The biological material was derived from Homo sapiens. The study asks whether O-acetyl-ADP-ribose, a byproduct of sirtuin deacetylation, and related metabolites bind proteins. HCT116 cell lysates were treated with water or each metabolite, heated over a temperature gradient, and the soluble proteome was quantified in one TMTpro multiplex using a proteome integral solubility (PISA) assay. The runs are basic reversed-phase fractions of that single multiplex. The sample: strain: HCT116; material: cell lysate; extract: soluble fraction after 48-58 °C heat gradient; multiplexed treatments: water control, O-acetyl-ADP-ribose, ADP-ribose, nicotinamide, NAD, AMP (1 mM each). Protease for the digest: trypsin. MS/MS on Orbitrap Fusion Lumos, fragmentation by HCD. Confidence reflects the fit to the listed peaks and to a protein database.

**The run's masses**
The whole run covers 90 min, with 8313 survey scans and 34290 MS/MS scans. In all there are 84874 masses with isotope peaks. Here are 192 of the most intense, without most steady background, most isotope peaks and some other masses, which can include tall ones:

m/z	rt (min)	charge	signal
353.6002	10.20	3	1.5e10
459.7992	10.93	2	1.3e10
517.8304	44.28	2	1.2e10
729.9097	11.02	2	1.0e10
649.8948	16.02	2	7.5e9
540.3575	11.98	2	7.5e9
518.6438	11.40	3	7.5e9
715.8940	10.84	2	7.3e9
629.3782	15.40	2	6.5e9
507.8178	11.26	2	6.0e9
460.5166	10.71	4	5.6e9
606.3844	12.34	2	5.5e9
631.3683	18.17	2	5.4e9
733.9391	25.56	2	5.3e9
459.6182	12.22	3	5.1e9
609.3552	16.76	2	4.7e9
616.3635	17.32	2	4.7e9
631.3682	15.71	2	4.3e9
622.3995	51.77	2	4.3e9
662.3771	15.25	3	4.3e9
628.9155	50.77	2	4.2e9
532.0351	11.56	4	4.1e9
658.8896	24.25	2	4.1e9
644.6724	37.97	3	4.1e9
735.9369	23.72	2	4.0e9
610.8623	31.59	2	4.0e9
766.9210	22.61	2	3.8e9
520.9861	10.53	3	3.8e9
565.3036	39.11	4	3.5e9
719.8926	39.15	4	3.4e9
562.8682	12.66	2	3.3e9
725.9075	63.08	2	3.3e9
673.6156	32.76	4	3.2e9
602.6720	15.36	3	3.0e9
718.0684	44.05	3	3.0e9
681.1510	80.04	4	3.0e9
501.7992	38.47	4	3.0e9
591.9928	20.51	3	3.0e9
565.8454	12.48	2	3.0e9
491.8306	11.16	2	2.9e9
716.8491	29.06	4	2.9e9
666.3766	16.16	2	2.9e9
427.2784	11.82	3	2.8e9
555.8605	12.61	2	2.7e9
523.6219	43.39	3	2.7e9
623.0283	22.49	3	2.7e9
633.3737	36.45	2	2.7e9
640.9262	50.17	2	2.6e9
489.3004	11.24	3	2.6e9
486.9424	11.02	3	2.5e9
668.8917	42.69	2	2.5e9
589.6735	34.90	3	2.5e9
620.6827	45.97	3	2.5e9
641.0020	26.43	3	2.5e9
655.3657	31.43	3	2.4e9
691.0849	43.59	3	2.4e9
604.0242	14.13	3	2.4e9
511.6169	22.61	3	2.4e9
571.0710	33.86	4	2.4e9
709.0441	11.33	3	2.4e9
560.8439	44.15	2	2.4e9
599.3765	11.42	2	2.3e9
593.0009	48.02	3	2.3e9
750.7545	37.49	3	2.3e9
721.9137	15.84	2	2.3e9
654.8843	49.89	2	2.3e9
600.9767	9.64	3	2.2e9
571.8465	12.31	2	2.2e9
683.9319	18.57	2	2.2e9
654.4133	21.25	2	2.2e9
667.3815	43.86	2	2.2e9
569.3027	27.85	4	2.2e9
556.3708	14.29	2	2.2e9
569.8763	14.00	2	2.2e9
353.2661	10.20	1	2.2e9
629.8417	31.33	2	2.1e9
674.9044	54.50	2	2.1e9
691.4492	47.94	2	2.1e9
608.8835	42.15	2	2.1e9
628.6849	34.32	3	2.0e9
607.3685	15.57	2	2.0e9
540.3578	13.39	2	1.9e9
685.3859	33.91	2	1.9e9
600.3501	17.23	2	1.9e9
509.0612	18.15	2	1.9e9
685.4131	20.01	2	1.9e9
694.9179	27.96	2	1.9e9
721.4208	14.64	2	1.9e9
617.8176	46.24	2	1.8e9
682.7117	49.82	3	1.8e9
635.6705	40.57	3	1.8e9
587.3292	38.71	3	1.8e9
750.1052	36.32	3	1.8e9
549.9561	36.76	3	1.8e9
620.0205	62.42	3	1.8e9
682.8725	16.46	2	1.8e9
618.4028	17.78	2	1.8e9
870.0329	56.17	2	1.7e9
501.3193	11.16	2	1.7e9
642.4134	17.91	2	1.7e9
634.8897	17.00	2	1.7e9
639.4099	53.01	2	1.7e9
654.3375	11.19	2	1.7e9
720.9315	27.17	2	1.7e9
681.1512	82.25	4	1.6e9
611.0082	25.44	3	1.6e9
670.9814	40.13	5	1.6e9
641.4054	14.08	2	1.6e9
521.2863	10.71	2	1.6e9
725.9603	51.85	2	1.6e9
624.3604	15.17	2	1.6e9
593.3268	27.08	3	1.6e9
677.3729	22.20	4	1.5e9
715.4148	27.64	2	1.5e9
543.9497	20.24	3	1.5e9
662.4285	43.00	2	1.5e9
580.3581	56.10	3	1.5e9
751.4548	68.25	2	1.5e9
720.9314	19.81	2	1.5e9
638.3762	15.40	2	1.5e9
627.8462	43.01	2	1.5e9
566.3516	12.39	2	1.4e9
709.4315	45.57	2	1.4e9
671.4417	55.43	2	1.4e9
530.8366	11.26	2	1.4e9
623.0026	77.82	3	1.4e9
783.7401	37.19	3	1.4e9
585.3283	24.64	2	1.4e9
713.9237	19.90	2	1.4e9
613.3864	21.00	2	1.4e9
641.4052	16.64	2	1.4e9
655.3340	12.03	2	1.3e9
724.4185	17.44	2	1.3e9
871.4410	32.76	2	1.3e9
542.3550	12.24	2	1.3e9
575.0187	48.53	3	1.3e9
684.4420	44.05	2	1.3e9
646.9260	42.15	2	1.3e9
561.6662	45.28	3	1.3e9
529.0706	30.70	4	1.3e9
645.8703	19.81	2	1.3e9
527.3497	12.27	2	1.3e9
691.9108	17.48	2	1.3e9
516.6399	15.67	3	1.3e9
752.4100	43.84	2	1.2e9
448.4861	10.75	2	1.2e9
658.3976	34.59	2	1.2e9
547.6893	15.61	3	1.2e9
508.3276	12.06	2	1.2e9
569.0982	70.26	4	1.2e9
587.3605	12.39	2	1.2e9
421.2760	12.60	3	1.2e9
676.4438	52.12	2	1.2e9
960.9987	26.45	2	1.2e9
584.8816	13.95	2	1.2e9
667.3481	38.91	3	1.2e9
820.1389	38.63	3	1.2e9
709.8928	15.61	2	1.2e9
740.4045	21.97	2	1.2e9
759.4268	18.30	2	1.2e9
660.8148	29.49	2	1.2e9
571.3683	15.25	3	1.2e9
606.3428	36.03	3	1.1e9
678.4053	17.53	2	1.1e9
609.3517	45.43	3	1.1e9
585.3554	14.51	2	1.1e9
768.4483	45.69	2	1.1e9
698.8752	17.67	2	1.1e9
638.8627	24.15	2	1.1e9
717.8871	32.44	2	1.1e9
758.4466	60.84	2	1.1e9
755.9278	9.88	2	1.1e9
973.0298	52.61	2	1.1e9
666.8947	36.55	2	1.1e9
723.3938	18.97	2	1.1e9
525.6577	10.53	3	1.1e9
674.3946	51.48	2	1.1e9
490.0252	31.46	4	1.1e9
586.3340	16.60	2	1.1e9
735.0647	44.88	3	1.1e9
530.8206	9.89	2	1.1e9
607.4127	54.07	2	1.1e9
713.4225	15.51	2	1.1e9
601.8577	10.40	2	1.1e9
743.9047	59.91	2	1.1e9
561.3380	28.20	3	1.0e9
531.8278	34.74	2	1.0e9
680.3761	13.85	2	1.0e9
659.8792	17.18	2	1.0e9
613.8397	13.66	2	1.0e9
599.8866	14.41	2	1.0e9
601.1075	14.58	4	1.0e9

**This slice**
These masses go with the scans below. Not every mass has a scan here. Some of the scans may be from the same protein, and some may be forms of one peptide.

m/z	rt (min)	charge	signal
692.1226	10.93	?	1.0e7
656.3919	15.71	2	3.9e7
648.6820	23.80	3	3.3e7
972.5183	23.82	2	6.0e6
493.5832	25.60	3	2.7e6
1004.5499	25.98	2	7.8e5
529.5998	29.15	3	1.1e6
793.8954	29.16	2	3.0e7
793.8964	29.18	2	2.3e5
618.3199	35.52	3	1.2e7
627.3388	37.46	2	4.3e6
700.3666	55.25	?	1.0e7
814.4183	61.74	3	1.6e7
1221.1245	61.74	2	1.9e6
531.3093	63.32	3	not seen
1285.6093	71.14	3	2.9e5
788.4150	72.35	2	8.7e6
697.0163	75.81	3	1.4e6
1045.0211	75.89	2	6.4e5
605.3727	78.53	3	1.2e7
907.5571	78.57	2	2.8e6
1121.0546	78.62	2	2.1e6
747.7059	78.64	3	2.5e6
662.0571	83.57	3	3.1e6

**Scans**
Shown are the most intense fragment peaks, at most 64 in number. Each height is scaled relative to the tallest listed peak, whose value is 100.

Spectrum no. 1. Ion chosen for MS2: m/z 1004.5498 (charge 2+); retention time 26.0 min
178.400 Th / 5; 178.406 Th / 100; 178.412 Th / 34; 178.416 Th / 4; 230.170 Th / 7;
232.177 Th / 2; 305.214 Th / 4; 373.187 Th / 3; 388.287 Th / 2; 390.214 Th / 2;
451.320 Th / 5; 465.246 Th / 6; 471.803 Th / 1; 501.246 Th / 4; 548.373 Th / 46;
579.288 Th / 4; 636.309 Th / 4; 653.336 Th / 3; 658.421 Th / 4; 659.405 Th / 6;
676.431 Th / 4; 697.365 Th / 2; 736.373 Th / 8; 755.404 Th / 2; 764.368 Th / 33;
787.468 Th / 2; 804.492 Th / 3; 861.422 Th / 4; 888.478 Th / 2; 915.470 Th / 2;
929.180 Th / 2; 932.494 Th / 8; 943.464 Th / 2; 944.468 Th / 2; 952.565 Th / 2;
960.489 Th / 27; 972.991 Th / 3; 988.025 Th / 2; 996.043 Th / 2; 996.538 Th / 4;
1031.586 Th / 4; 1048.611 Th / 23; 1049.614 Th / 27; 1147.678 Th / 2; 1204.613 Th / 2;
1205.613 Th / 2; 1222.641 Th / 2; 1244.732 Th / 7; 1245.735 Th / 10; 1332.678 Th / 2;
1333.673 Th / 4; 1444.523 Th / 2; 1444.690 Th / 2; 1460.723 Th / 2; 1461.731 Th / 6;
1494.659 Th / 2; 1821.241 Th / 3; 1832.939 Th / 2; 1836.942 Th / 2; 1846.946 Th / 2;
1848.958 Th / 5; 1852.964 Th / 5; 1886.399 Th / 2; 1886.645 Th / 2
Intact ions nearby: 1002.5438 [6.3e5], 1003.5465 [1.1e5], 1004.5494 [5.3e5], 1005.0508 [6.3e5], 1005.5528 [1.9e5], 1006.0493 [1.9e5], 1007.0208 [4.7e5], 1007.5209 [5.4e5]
Peaks accounted for:
| m/z | ion |
|---|---|
| 451.320 | y1+ |
| 548.373 | y2+ |
| 676.431 | y3+ |
| 804.492 | y4+ |
| 1048.611 | y6+ |
| 1147.678 | y7+ |
| 1244.732 | y8+ |
| 465.246 | b1+ |
| 579.288 | b2+ |
| 636.309 | b3+ |
| 764.368 | b4+ |
| 861.422 | b5+ |
| 960.489 | b6+ |
| 1204.613 | b8+ |
| 1332.678 | b9+ |
| 1460.723 | b10+ |
| 658.421 | y3-H2O+ |
| 659.405 | y3-NH3+ |
| 787.468 | y4-NH3+ |
| 1031.586 | y6-NH3+ |
| 943.464 | b6-NH3+ |
| 736.373 | a4+ |
| 932.494 | a6+ |
| 996.043 | prec-NH3++ |
| 373.187 | internal PFQ |
| 501.246 | internal PFQQ |
| 697.365 | internal PVPFQQ |
| 305.214 | tag ion |
| 1049.614 | y6+ M+1 |
| 1205.613 | b8+ M+1 |
Putative IDs:
  (tmtpro)-C(cam)NGQPVPFQQPK(tmtpro) (confidence 99%)
Source protein: Lymphoid-specific helicase (HELLS, Q9NRZ9)

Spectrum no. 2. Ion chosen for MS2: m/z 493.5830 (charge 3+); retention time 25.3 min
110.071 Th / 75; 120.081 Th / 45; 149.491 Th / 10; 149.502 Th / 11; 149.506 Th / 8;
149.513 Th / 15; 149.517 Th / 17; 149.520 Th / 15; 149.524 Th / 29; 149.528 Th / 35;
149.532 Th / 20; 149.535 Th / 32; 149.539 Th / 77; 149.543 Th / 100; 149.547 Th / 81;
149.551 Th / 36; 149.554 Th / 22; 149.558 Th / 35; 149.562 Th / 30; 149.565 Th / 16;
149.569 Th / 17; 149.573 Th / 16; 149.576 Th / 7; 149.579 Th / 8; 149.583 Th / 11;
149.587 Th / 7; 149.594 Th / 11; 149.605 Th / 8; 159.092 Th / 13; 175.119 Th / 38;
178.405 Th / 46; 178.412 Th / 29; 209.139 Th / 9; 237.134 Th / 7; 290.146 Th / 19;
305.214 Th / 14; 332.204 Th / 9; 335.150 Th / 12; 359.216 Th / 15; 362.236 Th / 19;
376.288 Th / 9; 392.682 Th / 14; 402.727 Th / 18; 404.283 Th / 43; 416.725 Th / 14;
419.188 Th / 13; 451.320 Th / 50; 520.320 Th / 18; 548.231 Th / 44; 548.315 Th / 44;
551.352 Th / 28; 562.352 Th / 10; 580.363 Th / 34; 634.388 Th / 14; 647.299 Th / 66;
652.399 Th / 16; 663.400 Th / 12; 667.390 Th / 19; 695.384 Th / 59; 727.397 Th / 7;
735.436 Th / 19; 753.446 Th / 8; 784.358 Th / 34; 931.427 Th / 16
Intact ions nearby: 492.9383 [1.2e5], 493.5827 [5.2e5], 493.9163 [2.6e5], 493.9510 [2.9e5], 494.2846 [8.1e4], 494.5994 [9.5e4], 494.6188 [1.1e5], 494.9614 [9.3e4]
Peaks accounted for:
| m/z | ion |
|---|---|
| 175.119 | y1+ |
| 290.146 | y2+ |
| 419.188 | y3+ |
| 548.231 | y4+ |
| 647.299 | y5+ |
| 784.358 | y6+ |
| 392.682 | y6++ |
| 931.427 | y7+ |
| 362.236 | b1+ |
| 548.315 | b2+ |
| 695.384 | b3+ |
| 416.725 | b4++ |
| 520.320 | a2+ |
| 667.390 | a3+ |
| 110.071 | imm. H |
| 120.081 | imm. F |
| 159.092 | imm. W |
| 305.214 | tag ion |
Putative IDs:
  (tmtpro)-GWFHVEEDR (confidence 99%)
Source protein: 17S U2 SnRNP complex component HTATSF1 (HTATSF1, O43719)

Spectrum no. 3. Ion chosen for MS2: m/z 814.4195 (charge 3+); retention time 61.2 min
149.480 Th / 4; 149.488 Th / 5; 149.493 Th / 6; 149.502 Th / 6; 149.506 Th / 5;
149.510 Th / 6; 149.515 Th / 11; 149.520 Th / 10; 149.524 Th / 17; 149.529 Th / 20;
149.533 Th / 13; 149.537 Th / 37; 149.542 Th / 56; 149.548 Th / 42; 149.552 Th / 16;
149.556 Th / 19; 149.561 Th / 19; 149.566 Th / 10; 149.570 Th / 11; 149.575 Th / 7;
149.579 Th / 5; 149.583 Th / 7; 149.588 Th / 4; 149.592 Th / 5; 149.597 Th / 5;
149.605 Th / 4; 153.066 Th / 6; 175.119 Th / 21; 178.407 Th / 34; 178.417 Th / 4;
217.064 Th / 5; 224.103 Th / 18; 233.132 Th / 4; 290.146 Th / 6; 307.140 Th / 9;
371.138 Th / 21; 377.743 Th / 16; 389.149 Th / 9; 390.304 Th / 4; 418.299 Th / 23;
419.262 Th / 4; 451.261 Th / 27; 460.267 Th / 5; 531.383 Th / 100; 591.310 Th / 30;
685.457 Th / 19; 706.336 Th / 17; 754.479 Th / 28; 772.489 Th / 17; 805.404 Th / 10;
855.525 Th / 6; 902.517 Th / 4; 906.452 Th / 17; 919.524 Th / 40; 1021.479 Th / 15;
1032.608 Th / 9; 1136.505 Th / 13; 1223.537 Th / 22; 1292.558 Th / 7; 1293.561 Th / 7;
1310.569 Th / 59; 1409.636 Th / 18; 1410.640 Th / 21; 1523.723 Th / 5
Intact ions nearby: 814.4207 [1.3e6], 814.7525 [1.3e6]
Peaks accounted for:
| m/z | ion |
|---|---|
| 175.119 | y1+ |
| 290.146 | y2+ |
| 591.310 | y5+ |
| 706.336 | y6+ |
| 805.404 | y7+ |
| 906.452 | y8+ |
| 1021.479 | y9+ |
| 1136.505 | y10+ |
| 1223.537 | y11+ |
| 1310.569 | y12+ |
| 1409.636 | y13+ |
| 418.299 | b1+ |
| 531.383 | b2+ |
| 685.457 | b4+ |
| 772.489 | b5+ |
| 919.524 | b6+ |
| 1032.608 | b7+ |
| 1292.558 | y12-H2O+ |
| 754.479 | b5-H2O+ |
| 855.525 | b6-CH4SO+ |
| 390.304 | a1+ |
| 389.149 | internal PGSM(ox) |
| 1293.561 | y12-H2O+ M+1 |
| 1410.640 | y13+ M+1 |
Putative IDs:
  (tmtpro)-ILPGSM(ox)IVSSDDTVDSTIDR (confidence 99%)
Source protein: Lariat debranching enzyme (DBR1, Q9UK59)

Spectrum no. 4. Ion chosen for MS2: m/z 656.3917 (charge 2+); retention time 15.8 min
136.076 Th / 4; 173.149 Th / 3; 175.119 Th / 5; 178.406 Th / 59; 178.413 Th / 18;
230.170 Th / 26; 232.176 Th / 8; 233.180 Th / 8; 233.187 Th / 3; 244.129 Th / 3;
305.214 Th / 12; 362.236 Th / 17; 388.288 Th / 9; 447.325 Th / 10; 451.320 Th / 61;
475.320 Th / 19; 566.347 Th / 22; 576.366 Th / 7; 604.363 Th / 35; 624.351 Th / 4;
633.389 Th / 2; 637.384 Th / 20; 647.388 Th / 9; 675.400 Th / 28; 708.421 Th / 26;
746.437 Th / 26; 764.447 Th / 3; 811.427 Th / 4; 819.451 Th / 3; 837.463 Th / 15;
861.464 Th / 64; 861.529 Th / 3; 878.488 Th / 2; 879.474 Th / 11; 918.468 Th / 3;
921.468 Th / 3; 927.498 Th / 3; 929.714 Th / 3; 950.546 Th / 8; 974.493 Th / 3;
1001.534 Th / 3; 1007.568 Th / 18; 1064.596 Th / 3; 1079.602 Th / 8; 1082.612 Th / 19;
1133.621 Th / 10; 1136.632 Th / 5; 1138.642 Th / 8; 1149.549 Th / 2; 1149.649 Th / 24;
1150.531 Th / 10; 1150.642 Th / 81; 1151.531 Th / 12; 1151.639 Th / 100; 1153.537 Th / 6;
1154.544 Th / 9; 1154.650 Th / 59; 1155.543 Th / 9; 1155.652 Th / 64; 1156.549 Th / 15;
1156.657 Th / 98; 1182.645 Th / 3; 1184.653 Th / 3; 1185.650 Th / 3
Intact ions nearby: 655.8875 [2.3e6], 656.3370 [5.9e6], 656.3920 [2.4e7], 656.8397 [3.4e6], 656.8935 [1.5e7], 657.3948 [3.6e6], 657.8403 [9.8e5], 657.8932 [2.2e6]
Peaks accounted for:
| m/z | ion |
|---|---|
| 451.320 | y1+ |
| 566.347 | y2+ |
| 637.384 | y3+ |
| 708.421 | y4+ |
| 837.463 | y5+ |
| 950.546 | y6+ |
| 362.236 | b1+ |
| 475.320 | b2+ |
| 604.363 | b3+ |
| 675.400 | b4+ |
| 746.437 | b5+ |
| 861.464 | b6+ |
| 819.451 | y5-H2O+ |
| 447.325 | a2+ |
| 576.366 | a3+ |
| 647.388 | prec-H2O++ |
| 305.214 | tag ion |
Putative IDs:
  (tmtpro)-GLEAADK(tmtpro) (confidence 99%)
Source protein: 17S U2 SnRNP complex component HTATSF1 (HTATSF1, O43719)

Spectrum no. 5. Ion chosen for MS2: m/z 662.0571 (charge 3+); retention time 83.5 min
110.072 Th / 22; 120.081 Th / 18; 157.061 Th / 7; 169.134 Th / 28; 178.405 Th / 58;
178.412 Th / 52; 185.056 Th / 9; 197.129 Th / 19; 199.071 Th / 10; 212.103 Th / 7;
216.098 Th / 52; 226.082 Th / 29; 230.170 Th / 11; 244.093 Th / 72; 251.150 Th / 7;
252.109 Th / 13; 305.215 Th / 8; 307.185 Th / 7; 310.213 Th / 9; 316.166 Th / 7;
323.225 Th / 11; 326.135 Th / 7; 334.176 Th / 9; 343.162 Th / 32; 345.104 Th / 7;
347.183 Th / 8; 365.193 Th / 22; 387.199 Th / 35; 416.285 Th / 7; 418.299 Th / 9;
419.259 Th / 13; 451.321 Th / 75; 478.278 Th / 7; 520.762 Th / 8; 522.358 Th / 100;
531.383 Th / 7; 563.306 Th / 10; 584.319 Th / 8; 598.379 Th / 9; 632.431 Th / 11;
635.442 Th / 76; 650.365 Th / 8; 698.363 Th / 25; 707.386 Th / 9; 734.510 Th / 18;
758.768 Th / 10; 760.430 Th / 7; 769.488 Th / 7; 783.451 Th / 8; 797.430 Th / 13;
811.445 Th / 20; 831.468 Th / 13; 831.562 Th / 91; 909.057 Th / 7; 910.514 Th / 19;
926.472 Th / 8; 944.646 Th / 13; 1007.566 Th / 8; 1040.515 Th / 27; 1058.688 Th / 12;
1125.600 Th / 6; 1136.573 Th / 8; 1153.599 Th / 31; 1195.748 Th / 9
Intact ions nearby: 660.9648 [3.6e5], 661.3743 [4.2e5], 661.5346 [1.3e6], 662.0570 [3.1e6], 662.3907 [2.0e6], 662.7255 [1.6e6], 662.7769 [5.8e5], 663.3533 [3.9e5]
Peaks accounted for:
| m/z | ion |
|---|---|
| 451.321 | y1+ |
| 522.358 | y2+ |
| 635.442 | y3+ |
| 734.510 | y4+ |
| 831.562 | y5+ |
| 416.285 | y5++ |
| 944.646 | y6+ |
| 1058.688 | y7+ |
| 1195.748 | y8+ |
| 598.379 | y8++ |
| 244.093 | b2+ |
| 343.162 | b3+ |
| 926.472 | b8+ |
| 1040.515 | b9+ |
| 520.762 | b9++ |
| 1153.599 | b10+ |
| 226.082 | b2-H2O+ |
| 326.135 | b3-NH3+ |
| 1136.573 | b10-NH3+ |
| 216.098 | a2+ |
| 1125.600 | a10+ |
| 169.134 | internal PV-CO |
| 197.129 | internal PV |
| 251.150 | internal IH |
| 252.109 | internal HN |
| 310.213 | internal LPV |
| 316.166 | internal VSF-H2O |
| 334.176 | internal VSF |
| 365.193 | internal IHN |
| 478.278 | internal IHNL |
| 110.072 | imm. H |
| 120.081 | imm. F |
| 305.215 | tag ion |
Putative IDs:
  NEVSFVIHNLPVLAK(tmtpro) (confidence 99%)
Source protein: Selenide, water dikinase 1 (SEPHS1, P49903)

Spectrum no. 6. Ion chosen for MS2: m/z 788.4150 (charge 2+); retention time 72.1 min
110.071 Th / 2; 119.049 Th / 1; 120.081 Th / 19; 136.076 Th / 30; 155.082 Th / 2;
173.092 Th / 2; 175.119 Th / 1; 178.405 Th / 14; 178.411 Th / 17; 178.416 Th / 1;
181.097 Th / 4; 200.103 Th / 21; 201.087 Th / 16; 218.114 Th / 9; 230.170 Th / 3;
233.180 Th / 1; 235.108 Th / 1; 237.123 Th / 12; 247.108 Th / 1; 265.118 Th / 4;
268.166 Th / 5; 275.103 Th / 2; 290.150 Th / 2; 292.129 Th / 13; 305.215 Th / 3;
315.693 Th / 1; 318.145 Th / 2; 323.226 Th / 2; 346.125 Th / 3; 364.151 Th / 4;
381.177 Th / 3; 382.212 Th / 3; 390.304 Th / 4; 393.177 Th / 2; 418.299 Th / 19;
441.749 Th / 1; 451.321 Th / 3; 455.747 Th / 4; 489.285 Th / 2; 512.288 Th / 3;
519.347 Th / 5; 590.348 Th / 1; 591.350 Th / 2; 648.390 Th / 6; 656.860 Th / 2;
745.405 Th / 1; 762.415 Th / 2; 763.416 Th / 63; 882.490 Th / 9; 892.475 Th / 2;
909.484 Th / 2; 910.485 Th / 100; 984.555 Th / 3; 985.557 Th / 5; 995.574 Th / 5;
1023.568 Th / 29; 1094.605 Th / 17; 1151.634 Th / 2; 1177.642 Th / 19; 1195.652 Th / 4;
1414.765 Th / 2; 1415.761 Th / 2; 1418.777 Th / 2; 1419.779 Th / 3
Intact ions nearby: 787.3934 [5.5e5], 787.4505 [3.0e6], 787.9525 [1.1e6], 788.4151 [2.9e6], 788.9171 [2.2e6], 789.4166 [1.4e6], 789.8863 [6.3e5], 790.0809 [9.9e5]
Peaks accounted for:
| m/z | ion |
|---|---|
| 218.114 | y2+ |
| 381.177 | y3+ |
| 418.299 | b1+ |
| 519.347 | b2+ |
| 648.390 | b3+ |
| 763.416 | b4+ |
| 910.485 | b5+ |
| 1023.568 | b6+ |
| 1094.605 | b7+ |
| 1195.652 | b8+ |
| 200.103 | y2-H2O+ |
| 201.087 | y2-NH3+ |
| 364.151 | y3-NH3+ |
| 745.405 | b4-H2O+ |
| 892.475 | b5-H2O+ |
| 1177.642 | b8-H2O+ |
| 390.304 | a1+ |
| 882.490 | a5+ |
| 995.574 | a6+ |
| 155.082 | internal AT-H2O |
| 173.092 | internal AT |
| 237.123 | internal TY-CO |
| 247.108 | internal TY-H2O |
| 265.118 | internal TY |
| 292.129 | internal YQ |
| 346.125 | internal TED |
| 393.177 | internal TYQ |
| 120.081 | imm. F |
| 136.076 | imm. Y |
| 305.215 | tag ion |
Putative IDs:
  (tmtpro)-ITEDFIATYQA (confidence 99%)
Source protein: 17S U2 SnRNP complex component HTATSF1 (HTATSF1, O43719)

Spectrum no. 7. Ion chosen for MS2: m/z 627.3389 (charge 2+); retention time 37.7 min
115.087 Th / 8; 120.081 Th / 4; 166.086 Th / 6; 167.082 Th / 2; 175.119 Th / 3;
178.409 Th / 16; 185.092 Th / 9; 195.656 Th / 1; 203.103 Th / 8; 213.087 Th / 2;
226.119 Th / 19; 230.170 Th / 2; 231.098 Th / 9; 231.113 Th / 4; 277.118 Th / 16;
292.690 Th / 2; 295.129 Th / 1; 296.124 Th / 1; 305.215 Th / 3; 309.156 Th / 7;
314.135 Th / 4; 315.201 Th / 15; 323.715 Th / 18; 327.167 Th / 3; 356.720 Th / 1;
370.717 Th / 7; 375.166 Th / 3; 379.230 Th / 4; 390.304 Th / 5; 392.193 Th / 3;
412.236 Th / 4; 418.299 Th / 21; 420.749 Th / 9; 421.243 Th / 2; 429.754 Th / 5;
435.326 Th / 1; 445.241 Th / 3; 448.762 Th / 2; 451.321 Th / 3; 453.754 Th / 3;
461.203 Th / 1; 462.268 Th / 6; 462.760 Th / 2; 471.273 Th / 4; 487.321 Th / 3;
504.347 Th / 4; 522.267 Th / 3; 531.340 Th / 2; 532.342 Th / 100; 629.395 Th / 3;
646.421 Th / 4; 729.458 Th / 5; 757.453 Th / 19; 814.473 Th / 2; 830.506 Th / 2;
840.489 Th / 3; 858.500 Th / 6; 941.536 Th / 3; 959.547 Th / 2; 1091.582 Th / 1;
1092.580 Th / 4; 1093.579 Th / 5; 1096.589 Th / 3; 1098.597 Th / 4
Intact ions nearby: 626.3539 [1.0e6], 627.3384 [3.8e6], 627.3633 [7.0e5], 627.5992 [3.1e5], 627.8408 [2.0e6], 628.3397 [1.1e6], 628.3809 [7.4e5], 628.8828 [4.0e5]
Peaks accounted for:
| m/z | ion |
|---|---|
| 166.086 | y1+ |
| 295.129 | y2+ |
| 418.299 | b1+ |
| 532.342 | b2+ |
| 629.395 | b3+ |
| 757.453 | b4+ |
| 858.500 | b5+ |
| 959.547 | b6+ |
| 277.118 | y2-H2O+ |
| 840.489 | b5-H2O+ |
| 941.536 | b6-H2O+ |
| 390.304 | a1+ |
| 504.347 | a2+ |
| 729.458 | a4+ |
| 830.506 | a5+ |
| 185.092 | internal TT-H2O |
| 203.103 | internal TT |
| 213.087 | internal TE-H2O |
| 226.119 | internal PQ |
| 231.098 | internal TE |
| 309.156 | internal PQT-H2O |
| 327.167 | internal PQT |
| 120.081 | imm. F |
| 305.215 | tag ion |
Putative IDs:
  (tmtpro)-INPQTTEF (confidence 99%)
Source protein: Lariat debranching enzyme (DBR1, Q9UK59)

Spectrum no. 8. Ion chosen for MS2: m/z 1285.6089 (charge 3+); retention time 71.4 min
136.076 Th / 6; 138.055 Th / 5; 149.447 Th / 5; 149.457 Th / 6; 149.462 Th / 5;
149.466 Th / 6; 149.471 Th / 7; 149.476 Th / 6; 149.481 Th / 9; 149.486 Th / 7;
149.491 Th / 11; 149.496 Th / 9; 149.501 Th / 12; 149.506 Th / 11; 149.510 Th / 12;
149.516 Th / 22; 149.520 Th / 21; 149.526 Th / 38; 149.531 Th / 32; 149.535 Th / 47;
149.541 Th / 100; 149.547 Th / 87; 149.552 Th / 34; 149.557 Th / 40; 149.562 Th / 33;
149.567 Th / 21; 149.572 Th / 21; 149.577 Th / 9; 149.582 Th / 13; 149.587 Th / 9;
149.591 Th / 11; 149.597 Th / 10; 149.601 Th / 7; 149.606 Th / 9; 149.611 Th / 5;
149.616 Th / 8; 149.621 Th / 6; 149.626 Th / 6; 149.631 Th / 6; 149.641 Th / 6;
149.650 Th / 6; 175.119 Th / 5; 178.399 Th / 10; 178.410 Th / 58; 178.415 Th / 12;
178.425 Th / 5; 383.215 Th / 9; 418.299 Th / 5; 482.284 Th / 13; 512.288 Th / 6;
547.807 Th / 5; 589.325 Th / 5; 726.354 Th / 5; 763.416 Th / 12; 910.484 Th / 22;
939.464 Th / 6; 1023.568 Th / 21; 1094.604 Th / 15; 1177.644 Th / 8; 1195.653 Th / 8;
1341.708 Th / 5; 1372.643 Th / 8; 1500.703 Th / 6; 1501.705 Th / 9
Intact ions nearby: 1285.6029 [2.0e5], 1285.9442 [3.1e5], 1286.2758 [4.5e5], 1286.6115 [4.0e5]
Compared with scan 6, this peptide measures about 2278.99 Da heavier. Recurring here: that scan's b1+, b4+, b5+, b6+, b7+ and b8+.
Peaks accounted for:
| m/z | ion |
|---|---|
| 175.119 | y1+ |
| 383.215 | y3+ |
| 482.284 | y4+ |
| 726.354 | y6+ |
| 939.464 | y8+ |
| 1372.643 | y13+ |
| 1500.703 | y15+ |
| 418.299 | b1+ |
| 763.416 | b4+ |
| 910.484 | b5+ |
| 1023.568 | b6+ |
| 1094.604 | b7+ |
| 1195.653 | b8+ |
| 1177.644 | b8-H2O+ |
| 136.076 | imm. Y |
| 1501.705 | y15+ M+1 |
Putative IDs:
  (tmtpro)-ITEDFIATYQANYGFSNDGASSSTANVEDVHAR (confidence 90%)
Source protein: 17S U2 SnRNP complex component HTATSF1 (HTATSF1, O43719)

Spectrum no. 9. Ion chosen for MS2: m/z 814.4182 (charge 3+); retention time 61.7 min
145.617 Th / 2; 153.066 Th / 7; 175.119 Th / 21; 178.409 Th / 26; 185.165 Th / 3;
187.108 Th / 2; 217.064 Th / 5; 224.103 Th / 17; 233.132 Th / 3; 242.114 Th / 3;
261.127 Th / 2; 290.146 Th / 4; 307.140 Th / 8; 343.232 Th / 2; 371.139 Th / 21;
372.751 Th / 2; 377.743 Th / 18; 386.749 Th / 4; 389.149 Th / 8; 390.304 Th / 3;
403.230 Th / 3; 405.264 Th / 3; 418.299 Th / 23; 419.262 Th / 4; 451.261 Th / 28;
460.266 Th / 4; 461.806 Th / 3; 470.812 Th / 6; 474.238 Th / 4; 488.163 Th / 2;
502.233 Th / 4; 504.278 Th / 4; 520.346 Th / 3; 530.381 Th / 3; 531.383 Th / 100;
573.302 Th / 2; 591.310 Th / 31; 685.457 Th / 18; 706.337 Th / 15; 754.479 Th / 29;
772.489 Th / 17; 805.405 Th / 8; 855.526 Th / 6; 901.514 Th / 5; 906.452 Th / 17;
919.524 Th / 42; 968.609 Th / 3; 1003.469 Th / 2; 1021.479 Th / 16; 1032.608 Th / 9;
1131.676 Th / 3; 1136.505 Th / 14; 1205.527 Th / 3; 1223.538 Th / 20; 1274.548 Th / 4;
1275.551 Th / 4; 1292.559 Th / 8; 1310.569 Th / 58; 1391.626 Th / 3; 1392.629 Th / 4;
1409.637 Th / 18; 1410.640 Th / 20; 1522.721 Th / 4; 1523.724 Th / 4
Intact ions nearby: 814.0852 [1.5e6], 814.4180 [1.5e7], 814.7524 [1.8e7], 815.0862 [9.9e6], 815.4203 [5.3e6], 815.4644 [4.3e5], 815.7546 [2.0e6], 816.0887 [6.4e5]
The same precursor as scan 3. Recurring here: scan 3's y6+, y7+, y8+, y9+, y10+, y11+, y12+ and y13+.
Peaks accounted for:
| m/z | ion |
|---|---|
| 175.119 | y1+ |
| 290.146 | y2+ |
| 403.230 | y3+ |
| 504.278 | y4+ |
| 591.310 | y5+ |
| 706.337 | y6+ |
| 805.405 | y7+ |
| 906.452 | y8+ |
| 1021.479 | y9+ |
| 1136.505 | y10+ |
| 1223.538 | y11+ |
| 1310.569 | y12+ |
| 1409.637 | y13+ |
| 1522.721 | y14+ |
| 418.299 | b1+ |
| 531.383 | b2+ |
| 685.457 | b4+ |
| 772.489 | b5+ |
| 919.524 | b6+ |
| 1032.608 | b7+ |
| 1131.676 | b8+ |
| 573.302 | y5-H2O+ |
| 1003.469 | y9-H2O+ |
| 502.233 | y9-H2O++ |
| 1205.527 | y11-H2O+ |
| 1292.559 | y12-H2O+ |
| 1391.626 | y13-H2O+ |
| 754.479 | b5-H2O+ |
| 855.526 | b6-CH4SO+ |
| 901.514 | b6-H2O+ |
| 968.609 | b7-CH4SO+ |
| 390.304 | a1+ |
| 187.108 | internal VS |
| 224.103 | internal PGS-H2O |
| 233.132 | internal M(ox)I-CO |
| 242.114 | internal PGS |
| 261.127 | internal M(ox)I |
| 389.149 | internal PGSM(ox) |
| 1392.629 | y13-H2O+ M+1 |
| 1410.640 | y13+ M+1 |
| 1523.724 | y14+ M+1 |
Putative IDs:
  (tmtpro)-ILPGSM(ox)IVSSDDTVDSTIDR (confidence 99%)
Source protein: Lariat debranching enzyme (DBR1, Q9UK59)

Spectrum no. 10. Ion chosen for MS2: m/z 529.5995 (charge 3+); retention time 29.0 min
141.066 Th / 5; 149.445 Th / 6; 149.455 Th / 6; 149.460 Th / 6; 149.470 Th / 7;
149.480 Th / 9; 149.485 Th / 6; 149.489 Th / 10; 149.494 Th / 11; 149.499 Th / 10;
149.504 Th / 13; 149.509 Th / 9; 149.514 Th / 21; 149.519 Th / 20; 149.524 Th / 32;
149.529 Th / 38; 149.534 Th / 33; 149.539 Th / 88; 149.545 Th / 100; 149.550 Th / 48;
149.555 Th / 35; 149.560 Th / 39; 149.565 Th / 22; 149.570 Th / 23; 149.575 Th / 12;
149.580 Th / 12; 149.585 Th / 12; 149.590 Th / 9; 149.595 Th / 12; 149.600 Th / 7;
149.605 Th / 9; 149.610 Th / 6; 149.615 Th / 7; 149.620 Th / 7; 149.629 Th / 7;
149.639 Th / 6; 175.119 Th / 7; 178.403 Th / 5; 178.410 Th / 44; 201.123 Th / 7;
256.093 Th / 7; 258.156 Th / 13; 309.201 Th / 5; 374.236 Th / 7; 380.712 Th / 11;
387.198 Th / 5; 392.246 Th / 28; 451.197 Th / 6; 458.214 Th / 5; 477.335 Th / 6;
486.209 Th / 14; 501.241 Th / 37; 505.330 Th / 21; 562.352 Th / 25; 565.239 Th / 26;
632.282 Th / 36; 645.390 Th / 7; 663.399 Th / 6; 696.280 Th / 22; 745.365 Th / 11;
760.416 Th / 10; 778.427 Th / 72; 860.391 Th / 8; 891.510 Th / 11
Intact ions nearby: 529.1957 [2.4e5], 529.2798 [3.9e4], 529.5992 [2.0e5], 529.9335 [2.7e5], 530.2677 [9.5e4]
Peaks accounted for:
| m/z | ion |
|---|---|
| 175.119 | y1+ |
| 451.197 | y3+ |
| 565.239 | y4+ |
| 696.280 | y5+ |
| 392.246 | b1+ |
| 505.330 | b2+ |
| 562.352 | b3+ |
| 663.399 | b4+ |
| 778.427 | b5+ |
| 891.510 | b6+ |
| 258.156 | y2-CH4SO+ |
| 387.198 | y3-CH4SO+ |
| 501.241 | y4-CH4SO+ |
| 632.282 | y5-CH4SO+ |
| 745.365 | y6-CH4SO+ |
| 860.391 | y7-CH4SO+ |
| 645.390 | b4-H2O+ |
| 760.416 | b5-H2O+ |
| 477.335 | a2+ |
Putative IDs:
  (tmtpro)-SLGTDLMNEM(ox)R (confidence 99%)
Source protein: Integrin beta-1 (ITGB1, P05556)

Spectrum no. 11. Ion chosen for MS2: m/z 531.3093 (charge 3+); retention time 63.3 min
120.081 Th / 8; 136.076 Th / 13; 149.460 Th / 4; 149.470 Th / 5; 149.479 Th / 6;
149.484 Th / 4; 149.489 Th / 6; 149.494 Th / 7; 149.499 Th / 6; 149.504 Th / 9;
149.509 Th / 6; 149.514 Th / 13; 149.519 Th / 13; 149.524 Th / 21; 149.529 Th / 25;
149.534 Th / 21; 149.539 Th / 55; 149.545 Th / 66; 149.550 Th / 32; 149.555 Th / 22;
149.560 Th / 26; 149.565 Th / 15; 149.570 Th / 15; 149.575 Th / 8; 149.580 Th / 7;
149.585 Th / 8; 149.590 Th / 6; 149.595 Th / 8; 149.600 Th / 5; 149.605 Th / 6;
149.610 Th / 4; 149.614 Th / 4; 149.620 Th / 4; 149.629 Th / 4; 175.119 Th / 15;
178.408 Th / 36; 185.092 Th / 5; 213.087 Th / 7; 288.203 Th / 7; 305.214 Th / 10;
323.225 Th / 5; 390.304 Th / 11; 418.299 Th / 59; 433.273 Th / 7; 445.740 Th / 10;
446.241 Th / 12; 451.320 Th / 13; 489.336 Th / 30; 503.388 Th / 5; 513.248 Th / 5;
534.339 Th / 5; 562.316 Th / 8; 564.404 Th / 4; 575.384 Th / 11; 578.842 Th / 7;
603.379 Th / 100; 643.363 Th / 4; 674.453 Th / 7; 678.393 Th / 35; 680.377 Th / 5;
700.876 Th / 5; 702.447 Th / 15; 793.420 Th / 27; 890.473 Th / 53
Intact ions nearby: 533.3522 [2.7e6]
Peaks accounted for:
| m/z | ion |
|---|---|
| 175.119 | y1+ |
| 534.339 | y4+ |
| 678.393 | y6+ |
| 793.420 | y7+ |
| 890.473 | y8+ |
| 445.740 | y8++ |
| 418.299 | b1+ |
| 489.336 | b2+ |
| 603.379 | b3+ |
| 702.447 | b4+ |
| 390.304 | a1+ |
| 575.384 | a3+ |
| 674.453 | a4+ |
| 120.081 | imm. F |
| 305.214 | tag ion |
Putative IDs:
  (tmtpro)-LANVPDGSFLVR (confidence 99%)
Source protein: Suppressor of cytokine signaling 6 (SOCS6, O14544)

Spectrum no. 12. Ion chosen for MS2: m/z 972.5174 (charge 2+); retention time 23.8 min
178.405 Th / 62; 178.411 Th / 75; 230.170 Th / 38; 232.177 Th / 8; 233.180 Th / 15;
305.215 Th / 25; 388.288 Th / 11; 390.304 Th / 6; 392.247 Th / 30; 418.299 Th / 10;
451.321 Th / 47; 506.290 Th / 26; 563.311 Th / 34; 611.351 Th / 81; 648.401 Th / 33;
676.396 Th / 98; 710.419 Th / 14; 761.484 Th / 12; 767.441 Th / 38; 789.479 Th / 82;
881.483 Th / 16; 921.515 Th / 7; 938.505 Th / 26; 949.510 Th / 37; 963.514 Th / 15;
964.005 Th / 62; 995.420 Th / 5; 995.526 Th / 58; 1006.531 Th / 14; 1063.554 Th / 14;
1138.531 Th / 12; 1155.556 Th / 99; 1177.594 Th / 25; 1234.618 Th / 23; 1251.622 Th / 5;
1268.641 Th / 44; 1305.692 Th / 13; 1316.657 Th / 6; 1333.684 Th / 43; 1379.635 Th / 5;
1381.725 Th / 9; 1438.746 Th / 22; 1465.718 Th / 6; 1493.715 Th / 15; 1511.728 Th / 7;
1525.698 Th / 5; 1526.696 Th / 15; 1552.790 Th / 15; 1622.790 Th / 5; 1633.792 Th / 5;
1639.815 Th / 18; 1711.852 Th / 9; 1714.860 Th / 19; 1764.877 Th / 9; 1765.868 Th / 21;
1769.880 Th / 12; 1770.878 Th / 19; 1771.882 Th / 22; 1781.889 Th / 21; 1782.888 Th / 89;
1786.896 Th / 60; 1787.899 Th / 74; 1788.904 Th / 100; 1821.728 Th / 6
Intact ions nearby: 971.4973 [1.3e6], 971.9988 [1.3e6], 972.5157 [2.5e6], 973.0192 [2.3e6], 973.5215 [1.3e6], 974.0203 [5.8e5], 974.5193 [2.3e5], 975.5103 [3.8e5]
Peaks accounted for:
| m/z | ion |
|---|---|
| 451.321 | y1+ |
| 611.351 | y2+ |
| 710.419 | y3+ |
| 767.441 | y4+ |
| 881.483 | y5+ |
| 938.505 | y6+ |
| 995.526 | y7+ |
| 1155.556 | y8+ |
| 1268.641 | y9+ |
| 1381.725 | y10+ |
| 1438.746 | y11+ |
| 1552.790 | y12+ |
| 392.247 | b1+ |
| 506.290 | b2+ |
| 563.311 | b3+ |
| 676.396 | b4+ |
| 789.479 | b5+ |
| 949.510 | b6+ |
| 1006.531 | b7+ |
| 1063.554 | b8+ |
| 1177.594 | b9+ |
| 1234.618 | b10+ |
| 1333.684 | b11+ |
| 1493.715 | b12+ |
| 1138.531 | y8-NH3+ |
| 1251.622 | y9-NH3+ |
| 1316.657 | b11-NH3+ |
| 648.401 | a4+ |
| 761.484 | a5+ |
| 921.515 | a6+ |
| 1305.692 | a11+ |
| 1465.718 | a12+ |
| 963.514 | prec-H2O++ |
| 964.005 | prec-NH3++ |
| 305.215 | tag ion |
Putative IDs:
  (tmtpro)-SNGLIC(cam)GGNGVC(cam)K(tmtpro) (confidence 99%)
Source protein: Integrin beta-1 (ITGB1, P05556)

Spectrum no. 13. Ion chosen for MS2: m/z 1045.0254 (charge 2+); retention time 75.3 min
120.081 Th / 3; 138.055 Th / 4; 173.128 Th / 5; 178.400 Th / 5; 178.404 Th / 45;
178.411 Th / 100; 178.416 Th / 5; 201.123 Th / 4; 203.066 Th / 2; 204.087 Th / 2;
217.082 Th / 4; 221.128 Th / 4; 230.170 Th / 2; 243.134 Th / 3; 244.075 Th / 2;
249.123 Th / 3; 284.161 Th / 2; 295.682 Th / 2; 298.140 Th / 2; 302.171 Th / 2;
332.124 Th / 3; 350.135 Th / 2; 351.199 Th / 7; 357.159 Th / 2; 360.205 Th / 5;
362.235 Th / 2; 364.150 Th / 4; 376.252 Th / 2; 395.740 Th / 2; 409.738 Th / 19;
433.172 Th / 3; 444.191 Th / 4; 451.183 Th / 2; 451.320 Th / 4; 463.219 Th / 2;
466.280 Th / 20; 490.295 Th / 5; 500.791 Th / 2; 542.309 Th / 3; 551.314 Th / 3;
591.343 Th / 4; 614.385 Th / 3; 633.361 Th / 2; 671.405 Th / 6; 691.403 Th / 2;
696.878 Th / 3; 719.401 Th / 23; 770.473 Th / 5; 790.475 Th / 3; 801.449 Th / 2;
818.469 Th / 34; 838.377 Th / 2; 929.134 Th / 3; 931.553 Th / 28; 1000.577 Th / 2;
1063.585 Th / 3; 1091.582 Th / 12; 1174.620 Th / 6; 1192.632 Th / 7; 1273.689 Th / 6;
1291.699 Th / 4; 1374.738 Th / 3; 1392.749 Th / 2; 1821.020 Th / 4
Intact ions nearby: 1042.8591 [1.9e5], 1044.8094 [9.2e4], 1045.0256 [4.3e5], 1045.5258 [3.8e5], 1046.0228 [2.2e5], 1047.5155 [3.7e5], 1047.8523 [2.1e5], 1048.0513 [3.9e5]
Peaks accounted for:
| m/z | ion |
|---|---|
| 362.235 | b1+ |
| 490.295 | b2+ |
| 591.343 | b3+ |
| 719.401 | b4+ |
| 818.469 | b5+ |
| 931.553 | b6+ |
| 1091.582 | b7+ |
| 1192.632 | b8+ |
| 1291.699 | b9+ |
| 1392.749 | b10+ |
| 217.082 | y2-H2O+ |
| 801.449 | b5-NH3+ |
| 1174.620 | b8-H2O+ |
| 1273.689 | b9-H2O+ |
| 1374.738 | b10-H2O+ |
| 691.403 | a4+ |
| 790.475 | a5+ |
| 1063.585 | a7+ |
| 284.161 | internal TVT-H2O |
| 302.171 | internal TVT |
| 332.124 | internal FDS-H2O |
| 350.135 | internal FDS |
| 364.150 | internal TFD |
| 451.183 | internal TFDS |
| 463.219 | internal VTFD |
| 120.081 | imm. F |
Putative IDs:
  (tmtpro)-GQTQVLC(cam)TVTFDSLES (confidence 99%)
Source protein: Polyribonucleotide nucleotidyltransferase 1, mitochondrial (PNPT1, Q8TCS8)

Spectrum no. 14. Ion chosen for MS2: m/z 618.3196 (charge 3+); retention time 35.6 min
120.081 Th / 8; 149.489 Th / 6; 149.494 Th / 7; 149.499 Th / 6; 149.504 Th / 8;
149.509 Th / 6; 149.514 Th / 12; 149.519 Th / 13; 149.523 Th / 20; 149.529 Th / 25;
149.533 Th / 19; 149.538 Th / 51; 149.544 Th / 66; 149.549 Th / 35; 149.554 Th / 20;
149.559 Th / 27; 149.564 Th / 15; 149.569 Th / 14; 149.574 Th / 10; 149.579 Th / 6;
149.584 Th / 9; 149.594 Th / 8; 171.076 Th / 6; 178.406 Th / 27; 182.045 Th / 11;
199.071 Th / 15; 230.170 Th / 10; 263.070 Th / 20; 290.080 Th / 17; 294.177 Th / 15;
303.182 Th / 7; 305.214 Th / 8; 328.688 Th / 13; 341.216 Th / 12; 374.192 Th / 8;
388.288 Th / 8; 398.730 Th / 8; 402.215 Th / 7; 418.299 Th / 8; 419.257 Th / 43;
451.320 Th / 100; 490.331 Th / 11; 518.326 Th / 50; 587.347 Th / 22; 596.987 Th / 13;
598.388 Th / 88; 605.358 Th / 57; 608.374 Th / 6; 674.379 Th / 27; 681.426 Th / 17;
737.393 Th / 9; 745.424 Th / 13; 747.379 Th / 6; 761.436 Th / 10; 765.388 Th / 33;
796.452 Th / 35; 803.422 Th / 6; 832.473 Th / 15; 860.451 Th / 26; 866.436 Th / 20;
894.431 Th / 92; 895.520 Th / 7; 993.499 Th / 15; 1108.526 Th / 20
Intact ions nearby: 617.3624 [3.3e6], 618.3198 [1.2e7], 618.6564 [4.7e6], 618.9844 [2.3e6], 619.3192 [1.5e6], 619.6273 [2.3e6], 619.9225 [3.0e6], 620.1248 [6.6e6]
Peaks accounted for:
| m/z | ion |
|---|---|
| 451.320 | y1+ |
| 598.388 | y2+ |
| 745.424 | y3+ |
| 860.451 | y4+ |
| 419.257 | b1+ |
| 518.326 | b2+ |
| 605.358 | b3+ |
| 765.388 | b4+ |
| 894.431 | b5+ |
| 993.499 | b6+ |
| 1108.526 | b7+ |
| 681.426 | y3-CH4SO+ |
| 796.452 | y4-CH4SO+ |
| 895.520 | y5-CH4SO+ |
| 587.347 | b3-H2O+ |
| 747.379 | b4-H2O+ |
| 490.331 | a2+ |
| 737.393 | a4+ |
| 866.436 | a5+ |
| 596.987 | prec-CH4SO+++ |
| 263.070 | internal DM(ox) |
| 290.080 | internal C(cam)E |
| 120.081 | imm. F |
| 305.214 | tag ion |
Putative IDs:
  (tmtpro)-NVSC(cam)EVDM(ox)FK(tmtpro) (confidence 99%)
Source protein: Polyribonucleotide nucleotidyltransferase 1, mitochondrial (PNPT1, Q8TCS8)

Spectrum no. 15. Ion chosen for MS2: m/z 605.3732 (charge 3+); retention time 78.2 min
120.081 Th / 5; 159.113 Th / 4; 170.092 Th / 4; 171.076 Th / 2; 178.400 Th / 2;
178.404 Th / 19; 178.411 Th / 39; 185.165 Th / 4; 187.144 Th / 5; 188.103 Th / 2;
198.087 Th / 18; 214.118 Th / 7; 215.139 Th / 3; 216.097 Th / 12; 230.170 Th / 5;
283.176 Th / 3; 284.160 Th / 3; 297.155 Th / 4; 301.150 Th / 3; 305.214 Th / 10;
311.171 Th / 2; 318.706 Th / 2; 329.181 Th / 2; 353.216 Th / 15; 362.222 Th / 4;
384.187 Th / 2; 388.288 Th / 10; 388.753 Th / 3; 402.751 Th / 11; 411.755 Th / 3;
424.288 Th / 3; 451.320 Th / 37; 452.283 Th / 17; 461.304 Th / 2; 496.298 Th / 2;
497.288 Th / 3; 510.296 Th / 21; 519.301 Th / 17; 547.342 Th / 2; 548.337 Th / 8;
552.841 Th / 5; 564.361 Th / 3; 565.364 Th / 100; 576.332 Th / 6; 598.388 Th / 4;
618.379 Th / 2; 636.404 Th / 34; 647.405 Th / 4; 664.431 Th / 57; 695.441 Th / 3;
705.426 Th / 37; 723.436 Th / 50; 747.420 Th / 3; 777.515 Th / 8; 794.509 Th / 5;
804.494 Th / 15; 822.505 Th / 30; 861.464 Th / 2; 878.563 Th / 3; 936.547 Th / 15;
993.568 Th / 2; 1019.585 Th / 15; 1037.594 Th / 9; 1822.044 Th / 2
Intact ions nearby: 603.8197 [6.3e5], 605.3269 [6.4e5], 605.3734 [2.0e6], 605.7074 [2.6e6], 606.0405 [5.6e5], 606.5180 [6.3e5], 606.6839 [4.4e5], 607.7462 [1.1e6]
Peaks accounted for:
| m/z | ion |
|---|---|
| 451.320 | y1+ |
| 664.431 | y3+ |
| 777.515 | y4+ |
| 878.563 | y5+ |
| 452.283 | b1+ |
| 565.364 | b2+ |
| 636.404 | b3+ |
| 723.436 | b4+ |
| 822.505 | b5+ |
| 936.547 | b6+ |
| 1037.594 | b7+ |
| 548.337 | y2-NH3+ |
| 647.405 | y3-NH3+ |
| 705.426 | b4-H2O+ |
| 804.494 | b5-H2O+ |
| 1019.585 | b7-H2O+ |
| 424.288 | a1+ |
| 695.441 | a4+ |
| 794.509 | a5+ |
| 187.144 | internal TL-CO |
| 188.103 | internal NT-CO |
| 198.087 | internal NT-H2O |
| 214.118 | internal VN |
| 215.139 | internal TL |
| 216.097 | internal NT |
| 301.150 | internal SVN |
| 311.171 | internal NTL-H2O |
| 329.181 | internal NTL |
| 120.081 | imm. F |
| 305.214 | tag ion |
Putative IDs:
  (tmtpro)-FIASVNTLVNK(tmtpro) (confidence 99%)
Source protein: Arfaptin-1 (ARFIP1, P53367)

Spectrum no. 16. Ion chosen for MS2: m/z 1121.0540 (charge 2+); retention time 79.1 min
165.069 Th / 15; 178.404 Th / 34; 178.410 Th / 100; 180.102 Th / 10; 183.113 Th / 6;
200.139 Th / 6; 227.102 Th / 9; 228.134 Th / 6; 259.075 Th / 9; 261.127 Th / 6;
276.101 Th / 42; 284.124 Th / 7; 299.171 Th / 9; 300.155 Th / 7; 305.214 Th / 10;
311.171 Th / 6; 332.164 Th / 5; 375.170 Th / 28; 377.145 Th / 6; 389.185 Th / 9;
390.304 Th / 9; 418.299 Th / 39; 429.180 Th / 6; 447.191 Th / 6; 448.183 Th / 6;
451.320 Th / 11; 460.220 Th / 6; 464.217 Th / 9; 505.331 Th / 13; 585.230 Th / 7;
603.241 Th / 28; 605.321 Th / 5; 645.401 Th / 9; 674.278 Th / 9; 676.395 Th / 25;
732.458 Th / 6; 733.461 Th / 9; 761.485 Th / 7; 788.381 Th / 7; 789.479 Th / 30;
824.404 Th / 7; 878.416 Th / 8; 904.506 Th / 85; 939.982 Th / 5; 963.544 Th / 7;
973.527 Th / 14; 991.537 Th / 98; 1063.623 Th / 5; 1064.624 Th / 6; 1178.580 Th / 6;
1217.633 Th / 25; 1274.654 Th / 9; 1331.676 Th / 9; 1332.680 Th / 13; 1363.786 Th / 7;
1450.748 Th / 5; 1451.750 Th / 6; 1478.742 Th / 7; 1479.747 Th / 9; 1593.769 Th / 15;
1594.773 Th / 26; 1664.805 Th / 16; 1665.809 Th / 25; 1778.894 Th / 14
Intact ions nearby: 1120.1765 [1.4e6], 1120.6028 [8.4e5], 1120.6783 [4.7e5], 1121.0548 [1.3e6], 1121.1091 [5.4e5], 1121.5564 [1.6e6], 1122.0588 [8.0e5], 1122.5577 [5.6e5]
Peaks accounted for:
| m/z | ion |
|---|---|
| 464.217 | y4+ |
| 418.299 | b1+ |
| 505.331 | b2+ |
| 676.395 | b4+ |
| 789.479 | b5+ |
| 904.506 | b6+ |
| 991.537 | b7+ |
| 1217.633 | b9+ |
| 1274.654 | b10+ |
| 1331.676 | b11+ |
| 1478.742 | b12+ |
| 1593.769 | b13+ |
| 1664.805 | b14+ |
| 299.171 | y3-H2O+ |
| 300.155 | y3-NH3+ |
| 447.191 | y4-NH3+ |
| 973.527 | b7-H2O+ |
| 390.304 | a1+ |
| 761.485 | a5+ |
| 963.544 | a7+ |
| 1450.748 | a12+ |
| 200.139 | internal NL-CO |
| 227.102 | internal PE |
| 228.134 | internal NL |
| 261.127 | internal IM(ox) |
| 276.101 | internal M(ox)Q |
| 284.124 | internal PEG |
| 332.164 | internal AIM(ox) |
| 375.170 | internal M(ox)QV |
| 377.145 | internal GGFD |
| 389.185 | internal IM(ox)Q |
| 460.220 | internal AIM(ox)Q |
| 603.241 | internal PEGGFD |
| 305.214 | tag ion |
| 1332.680 | b11+ M+1 |
| 1451.750 | a12+ M+1 |
| 1479.747 | b12+ M+1 |
| 1594.773 | b13+ M+1 |
| 1665.809 | b14+ M+1 |
Putative IDs:
  (tmtpro)-ISGNLDSPEGGFDAIM(ox)QVA (confidence 99%)
Source protein: Integrin beta-1 (ITGB1, P05556)

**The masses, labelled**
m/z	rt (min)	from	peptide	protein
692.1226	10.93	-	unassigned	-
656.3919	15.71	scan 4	(tmtpro)-GLEAADK(tmtpro)	HTATSF1
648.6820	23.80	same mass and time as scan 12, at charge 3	(tmtpro)-SNGLIC(cam)GGNGVC(cam)K(tmtpro)	ITGB1
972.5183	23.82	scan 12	(tmtpro)-SNGLIC(cam)GGNGVC(cam)K(tmtpro)	ITGB1
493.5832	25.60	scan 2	(tmtpro)-GWFHVEEDR	HTATSF1
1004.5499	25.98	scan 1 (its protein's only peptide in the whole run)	(tmtpro)-C(cam)NGQPVPFQQPK(tmtpro)	HELLS (rests on one peptide)
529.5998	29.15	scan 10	(tmtpro)-SLGTDLMNEM(ox)R	ITGB1
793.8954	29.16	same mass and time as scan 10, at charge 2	(tmtpro)-SLGTDLMNEM(ox)R	ITGB1
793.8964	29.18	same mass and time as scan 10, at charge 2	(tmtpro)-SLGTDLMNEM(ox)R	ITGB1
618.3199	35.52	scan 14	(tmtpro)-NVSC(cam)EVDM(ox)FK(tmtpro)	PNPT1
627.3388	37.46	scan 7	(tmtpro)-INPQTTEF	DBR1
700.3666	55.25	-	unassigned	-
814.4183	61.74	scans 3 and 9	(tmtpro)-ILPGSM(ox)IVSSDDTVDSTIDR	DBR1
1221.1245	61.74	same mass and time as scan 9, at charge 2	(tmtpro)-ILPGSM(ox)IVSSDDTVDSTIDR	DBR1
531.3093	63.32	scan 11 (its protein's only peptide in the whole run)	(tmtpro)-LANVPDGSFLVR	SOCS6 (rests on one peptide)
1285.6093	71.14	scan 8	(tmtpro)-ITEDFIATYQANYGFSNDGASSSTANVEDVHAR	HTATSF1
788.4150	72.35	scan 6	(tmtpro)-ITEDFIATYQA	HTATSF1
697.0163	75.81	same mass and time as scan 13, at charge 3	(tmtpro)-GQTQVLC(cam)TVTFDSLES	PNPT1
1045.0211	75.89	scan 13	(tmtpro)-GQTQVLC(cam)TVTFDSLES	PNPT1
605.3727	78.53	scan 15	(tmtpro)-FIASVNTLVNK(tmtpro)	ARFIP1
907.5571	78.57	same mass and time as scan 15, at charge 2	(tmtpro)-FIASVNTLVNK(tmtpro)	ARFIP1
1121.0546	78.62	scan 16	(tmtpro)-ISGNLDSPEGGFDAIM(ox)QVA	ITGB1
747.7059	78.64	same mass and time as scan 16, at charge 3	(tmtpro)-ISGNLDSPEGGFDAIM(ox)QVA	ITGB1
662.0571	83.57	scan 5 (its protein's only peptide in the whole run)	NEVSFVIHNLPVLAK(tmtpro)	SEPHS1 (rests on one peptide)

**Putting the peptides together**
- Scans 2, 4, 6 and 8: 4 peptides of 17S U2 SnRNP complex component HTATSF1 (HTATSF1, O43719). These scans cover residues 63-95, 123-131 and 655-661 of its 755 residues.
- Scans 3, 7 and 9: 2 peptides of Lariat debranching enzyme (DBR1, Q9UK59). These scans cover residues 363-370 and 470-489 of its 544 residues.
- Scans 10, 12 and 16: 3 peptides of Integrin beta-1 (ITGB1, P05556). These scans cover residues 164-174, 241-259 and 563-575 of its 798 residues.
- Scans 13 and 14: 2 peptides of Polyribonucleotide nucleotidyltransferase 1, mitochondrial (PNPT1, Q8TCS8). These scans cover residues 369-378 and 389-404 of its 783 residues.